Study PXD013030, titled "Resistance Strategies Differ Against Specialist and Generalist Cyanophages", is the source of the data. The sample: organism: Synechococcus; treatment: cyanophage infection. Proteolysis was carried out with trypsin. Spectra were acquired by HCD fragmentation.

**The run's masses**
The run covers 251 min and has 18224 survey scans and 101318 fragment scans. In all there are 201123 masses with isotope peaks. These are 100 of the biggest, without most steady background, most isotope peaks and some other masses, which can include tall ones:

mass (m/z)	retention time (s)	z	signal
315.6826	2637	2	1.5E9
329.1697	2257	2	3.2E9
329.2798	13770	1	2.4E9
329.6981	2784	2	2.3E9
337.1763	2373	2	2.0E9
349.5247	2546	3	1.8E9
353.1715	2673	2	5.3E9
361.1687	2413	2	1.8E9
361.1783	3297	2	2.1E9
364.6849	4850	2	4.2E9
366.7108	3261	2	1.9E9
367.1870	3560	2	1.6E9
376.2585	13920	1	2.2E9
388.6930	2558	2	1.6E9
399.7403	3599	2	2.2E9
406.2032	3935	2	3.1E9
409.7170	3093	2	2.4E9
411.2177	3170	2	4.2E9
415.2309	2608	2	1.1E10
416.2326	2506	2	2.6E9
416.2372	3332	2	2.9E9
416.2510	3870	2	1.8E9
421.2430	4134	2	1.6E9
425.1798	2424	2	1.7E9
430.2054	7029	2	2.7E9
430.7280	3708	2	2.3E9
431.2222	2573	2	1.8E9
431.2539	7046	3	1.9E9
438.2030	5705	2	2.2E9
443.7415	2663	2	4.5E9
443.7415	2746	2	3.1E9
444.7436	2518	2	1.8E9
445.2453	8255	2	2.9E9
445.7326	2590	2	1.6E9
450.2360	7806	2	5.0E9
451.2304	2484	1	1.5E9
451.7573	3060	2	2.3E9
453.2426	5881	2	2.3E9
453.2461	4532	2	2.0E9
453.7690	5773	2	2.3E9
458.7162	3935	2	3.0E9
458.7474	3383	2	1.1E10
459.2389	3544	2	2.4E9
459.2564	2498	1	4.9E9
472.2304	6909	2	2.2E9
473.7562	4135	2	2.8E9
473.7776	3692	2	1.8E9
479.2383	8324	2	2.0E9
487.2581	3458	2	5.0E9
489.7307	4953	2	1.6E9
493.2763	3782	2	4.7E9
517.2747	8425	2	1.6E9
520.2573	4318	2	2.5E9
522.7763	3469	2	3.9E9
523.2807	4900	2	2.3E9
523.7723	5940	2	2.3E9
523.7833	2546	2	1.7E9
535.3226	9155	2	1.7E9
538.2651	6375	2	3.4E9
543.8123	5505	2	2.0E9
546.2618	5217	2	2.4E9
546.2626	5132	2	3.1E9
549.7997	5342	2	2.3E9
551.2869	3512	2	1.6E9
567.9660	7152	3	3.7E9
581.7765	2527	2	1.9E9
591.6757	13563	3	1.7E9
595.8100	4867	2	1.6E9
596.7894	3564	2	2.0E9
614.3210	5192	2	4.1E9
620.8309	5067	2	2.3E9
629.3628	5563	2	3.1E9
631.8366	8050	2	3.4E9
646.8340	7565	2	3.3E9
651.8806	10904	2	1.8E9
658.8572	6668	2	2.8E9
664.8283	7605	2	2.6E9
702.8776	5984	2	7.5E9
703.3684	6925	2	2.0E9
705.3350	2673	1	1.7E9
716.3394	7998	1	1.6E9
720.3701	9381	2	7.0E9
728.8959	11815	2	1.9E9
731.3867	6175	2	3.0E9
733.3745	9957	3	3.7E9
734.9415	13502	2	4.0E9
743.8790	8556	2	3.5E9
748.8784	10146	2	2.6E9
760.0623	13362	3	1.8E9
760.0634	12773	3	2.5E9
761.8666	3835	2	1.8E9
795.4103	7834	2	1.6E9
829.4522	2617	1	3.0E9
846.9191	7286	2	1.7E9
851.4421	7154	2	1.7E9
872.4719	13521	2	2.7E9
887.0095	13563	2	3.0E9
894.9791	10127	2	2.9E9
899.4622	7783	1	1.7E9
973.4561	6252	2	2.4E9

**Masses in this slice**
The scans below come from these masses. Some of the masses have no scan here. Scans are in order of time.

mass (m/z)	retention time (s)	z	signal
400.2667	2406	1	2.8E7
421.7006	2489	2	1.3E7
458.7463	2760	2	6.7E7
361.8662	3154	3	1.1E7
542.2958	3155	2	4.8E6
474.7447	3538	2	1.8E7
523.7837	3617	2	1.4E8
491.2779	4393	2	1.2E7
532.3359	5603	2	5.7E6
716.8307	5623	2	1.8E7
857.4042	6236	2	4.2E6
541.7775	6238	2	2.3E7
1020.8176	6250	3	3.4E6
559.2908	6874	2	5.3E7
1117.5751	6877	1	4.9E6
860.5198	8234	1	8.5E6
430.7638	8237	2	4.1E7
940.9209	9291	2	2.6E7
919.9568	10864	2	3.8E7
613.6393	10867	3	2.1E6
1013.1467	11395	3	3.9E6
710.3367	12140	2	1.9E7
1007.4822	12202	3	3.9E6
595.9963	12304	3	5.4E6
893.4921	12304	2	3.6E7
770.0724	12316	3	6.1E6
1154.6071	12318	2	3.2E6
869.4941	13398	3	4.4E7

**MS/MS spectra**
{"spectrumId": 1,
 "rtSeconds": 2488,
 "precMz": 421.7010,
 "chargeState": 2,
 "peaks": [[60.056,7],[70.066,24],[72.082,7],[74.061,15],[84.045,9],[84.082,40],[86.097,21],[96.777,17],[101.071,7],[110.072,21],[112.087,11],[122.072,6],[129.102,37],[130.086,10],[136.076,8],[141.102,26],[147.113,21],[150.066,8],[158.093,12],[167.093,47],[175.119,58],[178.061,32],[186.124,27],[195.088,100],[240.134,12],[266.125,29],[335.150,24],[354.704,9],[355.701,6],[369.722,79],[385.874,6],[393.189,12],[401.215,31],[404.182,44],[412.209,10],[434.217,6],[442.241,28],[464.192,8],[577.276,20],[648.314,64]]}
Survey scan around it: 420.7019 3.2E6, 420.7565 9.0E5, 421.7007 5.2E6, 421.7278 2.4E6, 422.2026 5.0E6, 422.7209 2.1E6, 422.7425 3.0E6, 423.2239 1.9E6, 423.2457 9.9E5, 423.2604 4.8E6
Sequence: GHAIEC(cam)R
Assignment confidence: 99%
Peak labels:
m/z 84.045: E-H2O immonium
m/z 86.097: L/I immonium
m/z 110.072: H immonium
m/z 112.087: R-NH3 immonium
m/z 158.093: y1-NH3
m/z 167.093: a2
m/z 175.119: y1
m/z 195.088: b2
m/z 266.125: b3
m/z 335.150: y2
m/z 393.189: y6 2+
m/z 464.192: y3
m/z 577.276: y4
m/z 648.314: y5

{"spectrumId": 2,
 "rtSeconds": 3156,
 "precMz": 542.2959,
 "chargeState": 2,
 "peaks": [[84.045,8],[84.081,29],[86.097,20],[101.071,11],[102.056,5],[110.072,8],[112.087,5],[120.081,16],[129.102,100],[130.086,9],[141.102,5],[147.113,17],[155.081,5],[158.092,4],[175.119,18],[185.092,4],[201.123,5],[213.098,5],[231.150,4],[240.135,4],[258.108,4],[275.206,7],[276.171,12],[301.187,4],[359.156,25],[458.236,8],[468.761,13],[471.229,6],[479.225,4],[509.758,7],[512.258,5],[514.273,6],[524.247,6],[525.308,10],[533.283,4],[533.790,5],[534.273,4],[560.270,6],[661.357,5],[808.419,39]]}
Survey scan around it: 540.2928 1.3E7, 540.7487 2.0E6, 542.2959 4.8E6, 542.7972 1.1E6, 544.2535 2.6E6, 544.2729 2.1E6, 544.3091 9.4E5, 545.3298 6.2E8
Sequence: FKFEQEKK
Assignment confidence: 99%
Peak labels:
m/z 84.045: E-H2O immonium
m/z 84.081: K-NH3 immonium
m/z 101.071: Q immonium
m/z 102.056: E immonium
m/z 120.081: F immonium
m/z 129.102: y1-H2O
m/z 130.086: y1-NH3
m/z 147.113: y1
m/z 275.206: y2
m/z 276.171: b2
m/z 468.761: y7 2+
m/z 534.273: b4-H2O
m/z 661.357: y5
m/z 808.419: y6

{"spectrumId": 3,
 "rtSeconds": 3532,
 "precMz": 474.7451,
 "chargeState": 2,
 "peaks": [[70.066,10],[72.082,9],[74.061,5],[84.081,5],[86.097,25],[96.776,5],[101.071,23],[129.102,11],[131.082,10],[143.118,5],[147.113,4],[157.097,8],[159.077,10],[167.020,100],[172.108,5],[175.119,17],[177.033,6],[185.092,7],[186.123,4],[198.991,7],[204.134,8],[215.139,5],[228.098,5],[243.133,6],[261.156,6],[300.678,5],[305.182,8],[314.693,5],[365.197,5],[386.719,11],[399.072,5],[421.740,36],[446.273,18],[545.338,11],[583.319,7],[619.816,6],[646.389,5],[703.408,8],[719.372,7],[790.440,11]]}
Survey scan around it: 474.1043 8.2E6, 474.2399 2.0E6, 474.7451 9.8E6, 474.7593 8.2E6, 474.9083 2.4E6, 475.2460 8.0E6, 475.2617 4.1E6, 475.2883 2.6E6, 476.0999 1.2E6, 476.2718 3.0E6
Sequence: (cam)-ATDVMVAGK
Assignment confidence: 40%
Alternative assignments: another sequence or form, probability 60%
Peak labels:
m/z 72.082: V immonium
m/z 74.061: T immonium
m/z 84.081: K-NH3 immonium
m/z 101.071: a1
m/z 129.102: y1-H2O
m/z 147.113: y1
m/z 186.123: y2-H2O
m/z 204.134: y2
m/z 719.372: y7

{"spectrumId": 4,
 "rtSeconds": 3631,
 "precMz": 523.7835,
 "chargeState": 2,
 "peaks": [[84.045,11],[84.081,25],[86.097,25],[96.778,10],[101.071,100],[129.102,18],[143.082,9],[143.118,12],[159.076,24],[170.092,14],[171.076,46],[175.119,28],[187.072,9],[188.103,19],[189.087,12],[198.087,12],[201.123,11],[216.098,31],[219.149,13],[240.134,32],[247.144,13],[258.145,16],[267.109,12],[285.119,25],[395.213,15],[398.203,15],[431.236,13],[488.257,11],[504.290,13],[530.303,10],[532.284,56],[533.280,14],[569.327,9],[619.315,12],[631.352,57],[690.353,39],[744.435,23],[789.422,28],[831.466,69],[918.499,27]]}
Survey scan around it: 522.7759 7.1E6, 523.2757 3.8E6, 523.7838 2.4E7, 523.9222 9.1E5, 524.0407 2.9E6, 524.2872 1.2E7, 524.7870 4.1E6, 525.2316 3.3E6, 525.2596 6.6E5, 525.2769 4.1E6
Sequence: unassigned

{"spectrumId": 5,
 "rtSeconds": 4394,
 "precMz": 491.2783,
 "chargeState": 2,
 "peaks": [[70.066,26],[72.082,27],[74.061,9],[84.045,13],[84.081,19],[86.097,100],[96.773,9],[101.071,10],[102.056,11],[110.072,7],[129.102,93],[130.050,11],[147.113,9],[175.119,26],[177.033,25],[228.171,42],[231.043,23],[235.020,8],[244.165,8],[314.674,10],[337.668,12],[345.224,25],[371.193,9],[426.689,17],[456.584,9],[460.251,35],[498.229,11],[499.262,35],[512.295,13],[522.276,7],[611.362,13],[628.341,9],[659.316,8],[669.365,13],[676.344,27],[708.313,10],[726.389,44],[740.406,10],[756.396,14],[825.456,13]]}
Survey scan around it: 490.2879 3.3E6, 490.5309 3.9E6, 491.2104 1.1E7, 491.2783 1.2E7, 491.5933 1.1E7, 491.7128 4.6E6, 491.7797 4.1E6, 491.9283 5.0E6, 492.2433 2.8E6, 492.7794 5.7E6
Sequence: (cam)-VVDVHISR
Assignment confidence: 85%
Alternative assignments: another sequence or form, probability 15%
Peak labels:
m/z 72.082: V immonium
m/z 86.097: L/I immonium
m/z 110.072: H immonium
m/z 129.102: a1
m/z 175.119: y1
m/z 228.171: a2
m/z 371.193: b3
m/z 512.295: y4
m/z 611.362: y5
m/z 726.389: y6
m/z 825.456: y7

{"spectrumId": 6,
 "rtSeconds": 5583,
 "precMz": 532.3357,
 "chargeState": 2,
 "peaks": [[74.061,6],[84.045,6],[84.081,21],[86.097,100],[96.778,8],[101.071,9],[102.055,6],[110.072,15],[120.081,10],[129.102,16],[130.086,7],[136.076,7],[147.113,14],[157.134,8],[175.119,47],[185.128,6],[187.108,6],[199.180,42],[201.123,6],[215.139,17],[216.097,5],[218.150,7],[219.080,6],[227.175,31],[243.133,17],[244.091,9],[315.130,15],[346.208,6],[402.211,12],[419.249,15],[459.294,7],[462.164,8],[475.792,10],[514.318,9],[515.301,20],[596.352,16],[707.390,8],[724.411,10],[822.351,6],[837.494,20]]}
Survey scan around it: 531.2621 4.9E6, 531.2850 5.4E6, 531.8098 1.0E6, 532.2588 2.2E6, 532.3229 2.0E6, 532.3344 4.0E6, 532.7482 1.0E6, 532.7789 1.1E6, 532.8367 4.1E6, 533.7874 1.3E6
Sequence: LLLQHLQAK
Assignment confidence: 99%
Peak labels:
m/z 84.045: Q-NH3 immonium
m/z 84.081: K-NH3 immonium
m/z 86.097: L/I immonium
m/z 101.071: Q immonium
m/z 110.072: H immonium
m/z 129.102: y1-H2O
m/z 130.086: y1-NH3
m/z 147.113: y1
m/z 199.180: a2
m/z 201.123: y2-NH3
m/z 218.150: y2
m/z 227.175: b2
m/z 346.208: y3
m/z 419.249: y7 2+
m/z 459.294: y4
m/z 475.792: y8 2+
m/z 596.352: y5
m/z 707.390: y6-NH3
m/z 724.411: y6
m/z 837.494: y7

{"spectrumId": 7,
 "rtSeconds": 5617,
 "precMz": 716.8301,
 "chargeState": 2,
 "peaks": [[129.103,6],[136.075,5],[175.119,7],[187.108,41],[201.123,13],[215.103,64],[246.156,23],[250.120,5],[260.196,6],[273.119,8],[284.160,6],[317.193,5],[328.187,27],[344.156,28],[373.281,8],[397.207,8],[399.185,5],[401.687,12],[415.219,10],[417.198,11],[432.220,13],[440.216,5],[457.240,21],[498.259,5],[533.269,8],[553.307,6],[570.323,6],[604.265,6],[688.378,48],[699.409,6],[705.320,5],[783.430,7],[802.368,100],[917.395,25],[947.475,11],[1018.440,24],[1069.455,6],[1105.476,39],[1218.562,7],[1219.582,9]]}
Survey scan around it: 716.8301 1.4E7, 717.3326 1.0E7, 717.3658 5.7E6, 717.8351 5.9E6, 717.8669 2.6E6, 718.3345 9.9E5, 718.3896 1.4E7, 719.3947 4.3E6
Sequence: DVLSTDPTGDADAR
Assignment confidence: 99%
Peak labels:
m/z 175.119: y1
m/z 187.108: a2
m/z 201.123: int. LS
m/z 215.103: b2
m/z 246.156: y2
m/z 328.187: b3
m/z 344.156: y3-NH3
m/z 397.207: b4-H2O
m/z 401.687: y8 2+
m/z 415.219: b4
m/z 417.198: int. LSTD
m/z 432.220: y4
m/z 498.259: b5-H2O
m/z 604.265: y6
m/z 705.320: y7
m/z 802.368: y8
m/z 917.395: y9
m/z 1018.440: y10
m/z 1105.476: y11
m/z 1218.562: y12

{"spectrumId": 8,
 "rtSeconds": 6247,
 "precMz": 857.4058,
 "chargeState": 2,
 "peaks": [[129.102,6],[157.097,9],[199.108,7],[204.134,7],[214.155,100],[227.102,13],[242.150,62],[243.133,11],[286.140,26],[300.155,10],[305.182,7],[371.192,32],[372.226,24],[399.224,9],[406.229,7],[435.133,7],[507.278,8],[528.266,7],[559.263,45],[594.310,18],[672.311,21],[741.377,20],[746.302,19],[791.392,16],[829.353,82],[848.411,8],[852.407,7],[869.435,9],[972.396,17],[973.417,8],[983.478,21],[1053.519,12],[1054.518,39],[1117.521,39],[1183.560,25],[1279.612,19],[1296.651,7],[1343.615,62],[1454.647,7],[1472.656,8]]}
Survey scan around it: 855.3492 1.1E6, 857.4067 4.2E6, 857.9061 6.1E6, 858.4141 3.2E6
Sequence: (cam)-ALEPEPGDM(ox)LTDPQK
Assignment confidence: 35%
Alternative assignments: another sequence or form, probability 65%
Peak labels:
m/z 129.102: y1-H2O
m/z 199.108: int. EP-CO
m/z 214.155: a2
m/z 227.102: int. EP
m/z 242.150: b2
m/z 243.133: int. LE
m/z 371.192: b3
m/z 372.226: y3
m/z 559.263: y10 2+
m/z 672.311: y12 2+
m/z 848.411: y7
m/z 1053.519: y10-CH4SO
m/z 1117.521: y10
m/z 1279.612: y12-CH4SO
m/z 1343.615: y12
m/z 1454.647: y13-H2O
m/z 1472.656: y13

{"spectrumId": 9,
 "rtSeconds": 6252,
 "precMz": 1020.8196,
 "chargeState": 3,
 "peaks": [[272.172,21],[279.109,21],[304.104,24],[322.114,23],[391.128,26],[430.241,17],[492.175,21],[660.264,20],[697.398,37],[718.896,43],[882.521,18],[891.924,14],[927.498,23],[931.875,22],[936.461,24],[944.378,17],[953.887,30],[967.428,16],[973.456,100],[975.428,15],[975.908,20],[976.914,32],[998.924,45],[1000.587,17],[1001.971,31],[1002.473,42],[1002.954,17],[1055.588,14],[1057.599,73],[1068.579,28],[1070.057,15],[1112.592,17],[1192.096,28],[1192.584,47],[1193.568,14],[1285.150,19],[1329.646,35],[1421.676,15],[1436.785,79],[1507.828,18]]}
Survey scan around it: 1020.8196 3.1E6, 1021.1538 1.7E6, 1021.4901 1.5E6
Sequence: unknown

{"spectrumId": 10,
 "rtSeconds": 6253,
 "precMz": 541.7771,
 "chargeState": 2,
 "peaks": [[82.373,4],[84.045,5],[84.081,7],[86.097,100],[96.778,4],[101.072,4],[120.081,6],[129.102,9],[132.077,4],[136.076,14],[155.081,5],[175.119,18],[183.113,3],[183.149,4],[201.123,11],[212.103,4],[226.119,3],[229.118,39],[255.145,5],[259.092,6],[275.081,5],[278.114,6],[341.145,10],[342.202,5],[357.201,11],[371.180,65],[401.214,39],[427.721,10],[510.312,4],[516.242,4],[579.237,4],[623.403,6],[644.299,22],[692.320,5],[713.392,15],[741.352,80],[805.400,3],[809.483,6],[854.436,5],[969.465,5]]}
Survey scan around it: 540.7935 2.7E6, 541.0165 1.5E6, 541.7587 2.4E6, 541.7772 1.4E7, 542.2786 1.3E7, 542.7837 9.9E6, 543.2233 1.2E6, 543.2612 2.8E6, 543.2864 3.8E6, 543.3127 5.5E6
Sequence: IDLPGADPER
Assignment confidence: 99%
Peak labels:
m/z 84.045: E-H2O immonium
m/z 86.097: L/I immonium
m/z 155.081: int. PG
m/z 175.119: y1
m/z 201.123: a2
m/z 226.119: int. PGA
m/z 229.118: b2
m/z 341.145: int. PGAD
m/z 342.202: b3
m/z 371.180: y7 2+
m/z 401.214: y3
m/z 427.721: y8 2+
m/z 516.242: y4
m/z 644.299: y6
m/z 741.352: y7
m/z 854.436: y8
m/z 969.465: y9

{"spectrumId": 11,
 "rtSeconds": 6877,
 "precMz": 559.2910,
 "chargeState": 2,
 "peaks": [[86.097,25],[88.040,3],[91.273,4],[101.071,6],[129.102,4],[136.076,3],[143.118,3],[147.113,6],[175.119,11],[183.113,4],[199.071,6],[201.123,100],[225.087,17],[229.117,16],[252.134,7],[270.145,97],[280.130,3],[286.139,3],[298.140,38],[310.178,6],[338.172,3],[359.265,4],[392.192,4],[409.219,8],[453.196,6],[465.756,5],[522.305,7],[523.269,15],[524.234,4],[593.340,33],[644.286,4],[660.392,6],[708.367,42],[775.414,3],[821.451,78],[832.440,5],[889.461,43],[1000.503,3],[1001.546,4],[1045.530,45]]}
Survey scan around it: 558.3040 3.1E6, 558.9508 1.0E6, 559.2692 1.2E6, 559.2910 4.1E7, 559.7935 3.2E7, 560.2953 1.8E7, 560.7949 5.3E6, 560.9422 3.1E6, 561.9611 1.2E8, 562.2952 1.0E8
Sequence: DLGGDTAELVK
Assignment confidence: 99%
Peak labels:
m/z 86.097: L/I immonium
m/z 88.040: a1
m/z 129.102: y1-H2O
m/z 147.113: y1
m/z 201.123: a2
m/z 229.117: b2
m/z 286.139: b3
m/z 359.265: y3
m/z 660.392: y6
m/z 775.414: y7
m/z 832.440: y8
m/z 889.461: y9

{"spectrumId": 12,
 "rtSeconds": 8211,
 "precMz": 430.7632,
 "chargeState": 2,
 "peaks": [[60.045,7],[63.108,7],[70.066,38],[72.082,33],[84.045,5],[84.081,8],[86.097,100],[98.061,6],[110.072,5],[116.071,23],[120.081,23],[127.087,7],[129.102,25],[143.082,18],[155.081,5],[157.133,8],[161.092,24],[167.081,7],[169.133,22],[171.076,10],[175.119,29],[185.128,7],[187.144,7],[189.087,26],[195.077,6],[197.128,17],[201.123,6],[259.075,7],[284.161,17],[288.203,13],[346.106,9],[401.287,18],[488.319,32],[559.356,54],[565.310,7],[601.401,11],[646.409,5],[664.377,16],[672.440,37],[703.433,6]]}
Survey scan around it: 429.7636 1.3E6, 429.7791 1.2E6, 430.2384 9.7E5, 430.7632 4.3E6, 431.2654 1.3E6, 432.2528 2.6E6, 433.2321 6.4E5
Sequence: TSASLLLR
Assignment confidence: 98%
Peak labels:
m/z 60.045: S immonium
m/z 86.097: L/I immonium
m/z 161.092: a2
m/z 171.076: b2-H2O
m/z 175.119: y1
m/z 189.087: b2
m/z 288.203: y2
m/z 401.287: y3
m/z 601.401: y5
m/z 672.440: y6

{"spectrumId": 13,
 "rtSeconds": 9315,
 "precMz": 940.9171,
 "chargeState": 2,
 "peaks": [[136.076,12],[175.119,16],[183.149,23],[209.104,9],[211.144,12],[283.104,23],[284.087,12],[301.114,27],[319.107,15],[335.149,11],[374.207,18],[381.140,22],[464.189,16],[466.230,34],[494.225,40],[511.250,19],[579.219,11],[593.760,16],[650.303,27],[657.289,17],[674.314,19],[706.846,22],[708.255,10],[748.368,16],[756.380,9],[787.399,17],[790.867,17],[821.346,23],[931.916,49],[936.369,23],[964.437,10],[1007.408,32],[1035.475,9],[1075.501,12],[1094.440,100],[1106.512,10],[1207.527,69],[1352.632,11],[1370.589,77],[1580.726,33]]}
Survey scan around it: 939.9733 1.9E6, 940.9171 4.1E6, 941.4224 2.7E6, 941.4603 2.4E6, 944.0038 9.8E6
Sequence: QGDPIYLSADLEDEC(cam)R
Assignment confidence: 50%
Alternative assignments: QGDPLYLSADLEDEC(cam)R, probability 50%
The sequence fits with Ile and with Leu.
Peak labels for the leading candidate:
m/z 136.076: Y immonium
m/z 175.119: y1
m/z 183.149: int. PI-CO
m/z 211.144: int. PI
m/z 283.104: b3-H2O
m/z 284.087: b3-NH3
m/z 301.114: b3
m/z 335.149: y2
m/z 374.207: int. PIY
m/z 381.140: b4-NH3
m/z 464.189: y3
m/z 494.225: b5-NH3
m/z 511.250: b5
m/z 579.219: y4
m/z 657.289: b6-NH3
m/z 674.314: b6
m/z 708.255: y5
m/z 787.399: b7
m/z 790.867: y13 2+
m/z 821.346: y6
m/z 931.916: precursor-H2O 2+
m/z 936.369: y7
m/z 1007.408: y8
m/z 1094.440: y9
m/z 1207.527: y10
m/z 1370.589: y11
m/z 1580.726: y13

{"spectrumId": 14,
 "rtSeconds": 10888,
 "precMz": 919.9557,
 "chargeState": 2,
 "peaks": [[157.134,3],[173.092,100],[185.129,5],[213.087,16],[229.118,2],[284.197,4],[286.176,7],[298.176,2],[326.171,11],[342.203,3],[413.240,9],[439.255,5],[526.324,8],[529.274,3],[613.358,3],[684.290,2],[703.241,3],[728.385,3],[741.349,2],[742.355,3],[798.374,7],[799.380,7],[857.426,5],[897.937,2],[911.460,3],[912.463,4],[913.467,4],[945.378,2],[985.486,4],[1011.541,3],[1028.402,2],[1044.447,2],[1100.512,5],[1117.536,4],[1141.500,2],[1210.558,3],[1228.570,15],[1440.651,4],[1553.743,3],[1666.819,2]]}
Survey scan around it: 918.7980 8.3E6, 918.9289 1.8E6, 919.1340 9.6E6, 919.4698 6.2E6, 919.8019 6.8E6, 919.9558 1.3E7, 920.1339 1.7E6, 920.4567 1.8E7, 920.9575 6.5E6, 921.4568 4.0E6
Sequence: AIVELSDEQDQPDLLPG
Assignment confidence: 99%
Peak labels:
m/z 157.134: a2
m/z 173.092: y2
m/z 185.129: b2
m/z 213.087: int. PD
m/z 229.118: int. VE
m/z 284.197: b3
m/z 286.176: y3
m/z 326.171: int. PDL
m/z 342.203: int. IVE
m/z 413.240: b4
m/z 439.255: int. PDLL
m/z 526.324: b5
m/z 613.358: b6
m/z 728.385: b7
m/z 857.426: b8
m/z 985.486: b9
m/z 1100.512: b10
m/z 1210.558: b11-H2O
m/z 1228.570: b11
m/z 1440.651: b13
m/z 1553.743: b14
m/z 1666.819: b15

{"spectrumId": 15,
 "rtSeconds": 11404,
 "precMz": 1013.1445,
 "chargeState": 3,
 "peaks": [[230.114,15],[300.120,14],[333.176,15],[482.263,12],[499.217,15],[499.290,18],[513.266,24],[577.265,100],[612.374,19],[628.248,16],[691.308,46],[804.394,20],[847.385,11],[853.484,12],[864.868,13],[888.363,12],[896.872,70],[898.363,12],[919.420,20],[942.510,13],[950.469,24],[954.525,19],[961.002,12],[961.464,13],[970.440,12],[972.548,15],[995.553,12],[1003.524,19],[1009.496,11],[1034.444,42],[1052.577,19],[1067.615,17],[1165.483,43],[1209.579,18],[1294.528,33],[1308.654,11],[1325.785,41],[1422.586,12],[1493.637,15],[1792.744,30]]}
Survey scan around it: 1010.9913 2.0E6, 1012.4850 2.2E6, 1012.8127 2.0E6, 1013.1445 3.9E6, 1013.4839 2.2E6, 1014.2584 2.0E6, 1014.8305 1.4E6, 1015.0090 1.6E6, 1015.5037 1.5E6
Sequence: GLTQVLSTATLGTPSDAQEMDDLNP(ox)STEK as its M+2 isotope
Assignment confidence: 85%
Alternative assignments: another sequence or form, probability 15%
Peak labels:
m/z 482.263: b5-NH3
m/z 499.290: b5
m/z 612.374: b6
m/z 628.248: int. PSDAQE
m/z 691.308: y6
m/z 804.394: y7
m/z 853.484: b9-H2O
m/z 888.363: y16-NH3 2+
m/z 896.872: y16 2+
m/z 919.420: y8
m/z 954.525: b10-H2O
m/z 972.548: b10
m/z 1034.444: y9
m/z 1067.615: b11-H2O
m/z 1165.483: y10
m/z 1294.528: y11
m/z 1422.586: y12
m/z 1493.637: y13
m/z 1792.744: y16

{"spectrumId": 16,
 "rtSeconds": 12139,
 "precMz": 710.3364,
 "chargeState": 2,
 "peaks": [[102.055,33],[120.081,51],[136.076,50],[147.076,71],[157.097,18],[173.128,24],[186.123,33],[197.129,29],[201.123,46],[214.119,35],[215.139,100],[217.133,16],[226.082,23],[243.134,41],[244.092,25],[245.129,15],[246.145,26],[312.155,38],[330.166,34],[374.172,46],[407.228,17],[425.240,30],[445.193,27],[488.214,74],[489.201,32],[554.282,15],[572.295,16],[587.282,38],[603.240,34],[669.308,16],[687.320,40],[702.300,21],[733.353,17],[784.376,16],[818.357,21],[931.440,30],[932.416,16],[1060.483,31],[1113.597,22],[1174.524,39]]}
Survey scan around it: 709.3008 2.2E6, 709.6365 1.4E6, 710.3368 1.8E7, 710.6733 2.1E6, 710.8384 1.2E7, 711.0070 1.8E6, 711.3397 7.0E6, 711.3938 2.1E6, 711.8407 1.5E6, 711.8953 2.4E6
Sequence: none found

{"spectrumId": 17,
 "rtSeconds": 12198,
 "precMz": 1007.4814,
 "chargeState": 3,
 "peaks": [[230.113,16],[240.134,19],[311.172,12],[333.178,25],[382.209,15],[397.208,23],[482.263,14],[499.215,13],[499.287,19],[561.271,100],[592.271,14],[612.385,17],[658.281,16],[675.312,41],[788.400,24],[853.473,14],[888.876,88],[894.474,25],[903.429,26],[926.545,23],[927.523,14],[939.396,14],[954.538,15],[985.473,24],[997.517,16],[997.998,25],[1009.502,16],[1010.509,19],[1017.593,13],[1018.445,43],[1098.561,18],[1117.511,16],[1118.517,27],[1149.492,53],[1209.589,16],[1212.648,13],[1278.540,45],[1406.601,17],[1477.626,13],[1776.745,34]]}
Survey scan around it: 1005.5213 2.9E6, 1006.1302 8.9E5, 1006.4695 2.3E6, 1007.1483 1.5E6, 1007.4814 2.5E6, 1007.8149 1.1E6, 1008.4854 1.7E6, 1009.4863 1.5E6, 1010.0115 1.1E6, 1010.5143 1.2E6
Sequence: GLTQVLSTATLGTPSDAQEMDDLNPSTEK as its M+1 isotope
Assignment confidence: 90%
Peak labels:
m/z 382.209: b4-H2O
m/z 482.263: b5-NH3
m/z 499.287: b5
m/z 675.312: y6
m/z 788.400: y7
m/z 853.473: b9-H2O
m/z 888.876: y16 2+
m/z 903.429: y8
m/z 939.396: y17 2+
m/z 1018.445: y9
m/z 1149.492: y10
m/z 1278.540: y11
m/z 1406.601: y12
m/z 1477.626: y13
m/z 1776.745: y16

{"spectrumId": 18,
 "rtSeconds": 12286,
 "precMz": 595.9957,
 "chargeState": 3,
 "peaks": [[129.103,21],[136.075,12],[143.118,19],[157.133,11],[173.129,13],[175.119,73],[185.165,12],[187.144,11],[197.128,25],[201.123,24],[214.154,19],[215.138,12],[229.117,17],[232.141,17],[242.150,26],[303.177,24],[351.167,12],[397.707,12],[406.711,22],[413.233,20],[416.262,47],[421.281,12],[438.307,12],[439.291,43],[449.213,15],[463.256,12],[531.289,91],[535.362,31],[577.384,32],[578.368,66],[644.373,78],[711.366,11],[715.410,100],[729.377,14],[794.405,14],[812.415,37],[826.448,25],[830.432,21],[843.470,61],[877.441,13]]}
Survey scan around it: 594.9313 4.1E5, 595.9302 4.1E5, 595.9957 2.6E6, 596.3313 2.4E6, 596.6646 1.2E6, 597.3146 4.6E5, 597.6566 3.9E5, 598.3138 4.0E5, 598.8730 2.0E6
Sequence: QIGSLTETLQAIDLAGR
Assignment confidence: 99%
Peak labels:
m/z 173.129: int. SL-CO
m/z 175.119: y1
m/z 187.144: int. LT-CO
m/z 197.128: int. LT-H2O
m/z 201.123: int. SL
m/z 214.154: a2
m/z 215.138: int. LT
m/z 229.117: int. ID
m/z 232.141: y2
m/z 242.150: b2
m/z 303.177: y3
m/z 413.233: y8-H2O 2+
m/z 416.262: y4
m/z 531.289: y5
m/z 644.373: y6
m/z 711.366: b7-H2O
m/z 715.410: y7
m/z 729.377: b7
m/z 812.415: b8-H2O
m/z 826.448: y8-NH3
m/z 830.432: b8
m/z 843.470: y8

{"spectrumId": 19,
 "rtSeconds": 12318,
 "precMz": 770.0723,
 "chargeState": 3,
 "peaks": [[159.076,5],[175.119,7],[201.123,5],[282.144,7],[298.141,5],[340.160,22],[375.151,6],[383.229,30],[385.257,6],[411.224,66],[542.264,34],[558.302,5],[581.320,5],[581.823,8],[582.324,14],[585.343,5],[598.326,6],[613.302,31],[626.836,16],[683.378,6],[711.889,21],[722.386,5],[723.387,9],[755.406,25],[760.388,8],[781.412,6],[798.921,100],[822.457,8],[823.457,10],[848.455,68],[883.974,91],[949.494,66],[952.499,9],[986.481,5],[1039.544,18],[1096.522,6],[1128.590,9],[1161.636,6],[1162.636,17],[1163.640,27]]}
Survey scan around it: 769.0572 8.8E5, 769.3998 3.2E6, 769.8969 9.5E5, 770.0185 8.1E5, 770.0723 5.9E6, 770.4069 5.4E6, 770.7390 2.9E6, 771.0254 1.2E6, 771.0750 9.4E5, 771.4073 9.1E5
Sequence: (pyro)-QSVIMAVSSGLGRPEVEAELPR
Assignment confidence: 99%
Peak labels:
m/z 175.119: y1
m/z 298.141: b3
m/z 383.229: a4
m/z 385.257: y3
m/z 411.224: b4
m/z 542.264: b5
m/z 598.326: y10 2+
m/z 613.302: b6
m/z 626.836: y11 2+
m/z 683.378: y12 2+
m/z 711.889: y13 2+
m/z 755.406: y14 2+
m/z 798.921: y15 2+
m/z 848.455: y16 2+
m/z 883.974: y17 2+
m/z 949.494: y18 2+
m/z 1039.544: y9

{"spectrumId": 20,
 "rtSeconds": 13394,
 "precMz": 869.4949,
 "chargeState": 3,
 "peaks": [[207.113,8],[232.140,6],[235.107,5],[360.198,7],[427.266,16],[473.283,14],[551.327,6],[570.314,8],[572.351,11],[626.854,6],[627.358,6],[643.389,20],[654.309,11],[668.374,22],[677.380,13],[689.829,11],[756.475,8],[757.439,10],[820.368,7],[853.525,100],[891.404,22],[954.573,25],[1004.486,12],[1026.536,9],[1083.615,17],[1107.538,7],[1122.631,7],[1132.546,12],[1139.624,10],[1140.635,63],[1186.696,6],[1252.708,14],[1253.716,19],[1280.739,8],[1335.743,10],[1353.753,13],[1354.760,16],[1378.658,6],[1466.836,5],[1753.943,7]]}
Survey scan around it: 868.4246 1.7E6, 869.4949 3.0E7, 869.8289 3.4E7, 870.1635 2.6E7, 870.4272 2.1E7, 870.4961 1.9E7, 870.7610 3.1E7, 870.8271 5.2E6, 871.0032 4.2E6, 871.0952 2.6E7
Sequence: unknown

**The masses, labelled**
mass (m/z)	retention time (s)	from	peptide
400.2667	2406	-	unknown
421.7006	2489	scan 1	GHAIEC(cam)R
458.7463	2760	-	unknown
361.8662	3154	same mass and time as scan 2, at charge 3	FKFEQEKK
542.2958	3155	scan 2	FKFEQEKK
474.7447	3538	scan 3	(cam)-ATDVMVAGK (only a guess)
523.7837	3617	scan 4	unknown
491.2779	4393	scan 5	(cam)-VVDVHISR
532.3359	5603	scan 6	LLLQHLQAK
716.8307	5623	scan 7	DVLSTDPTGDADAR
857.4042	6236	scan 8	(cam)-ALEPEPGDM(ox)LTDPQK (only a guess)
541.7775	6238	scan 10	IDLPGADPER
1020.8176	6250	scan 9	unknown
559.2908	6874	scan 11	DLGGDTAELVK
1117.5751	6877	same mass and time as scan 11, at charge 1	DLGGDTAELVK
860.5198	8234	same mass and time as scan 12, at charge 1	TSASLLLR
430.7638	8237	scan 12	TSASLLLR
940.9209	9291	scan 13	QGDPIYLSADLEDEC(cam)R (I or L uncertain)
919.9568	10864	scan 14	AIVELSDEQDQPDLLPG
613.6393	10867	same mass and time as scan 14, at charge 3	AIVELSDEQDQPDLLPG
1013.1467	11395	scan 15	GLTQVLSTATLGTPSDAQEMDDLNP(ox)STEK as its M+2 isotope
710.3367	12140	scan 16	unknown
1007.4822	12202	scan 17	GLTQVLSTATLGTPSDAQEMDDLNPSTEK as its M+1 isotope
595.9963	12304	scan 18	QIGSLTETLQAIDLAGR
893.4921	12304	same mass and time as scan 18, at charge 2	QIGSLTETLQAIDLAGR
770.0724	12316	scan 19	(pyro)-QSVIMAVSSGLGRPEVEAELPR
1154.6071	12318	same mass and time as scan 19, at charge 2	(pyro)-QSVIMAVSSGLGRPEVEAELPR
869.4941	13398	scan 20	unknown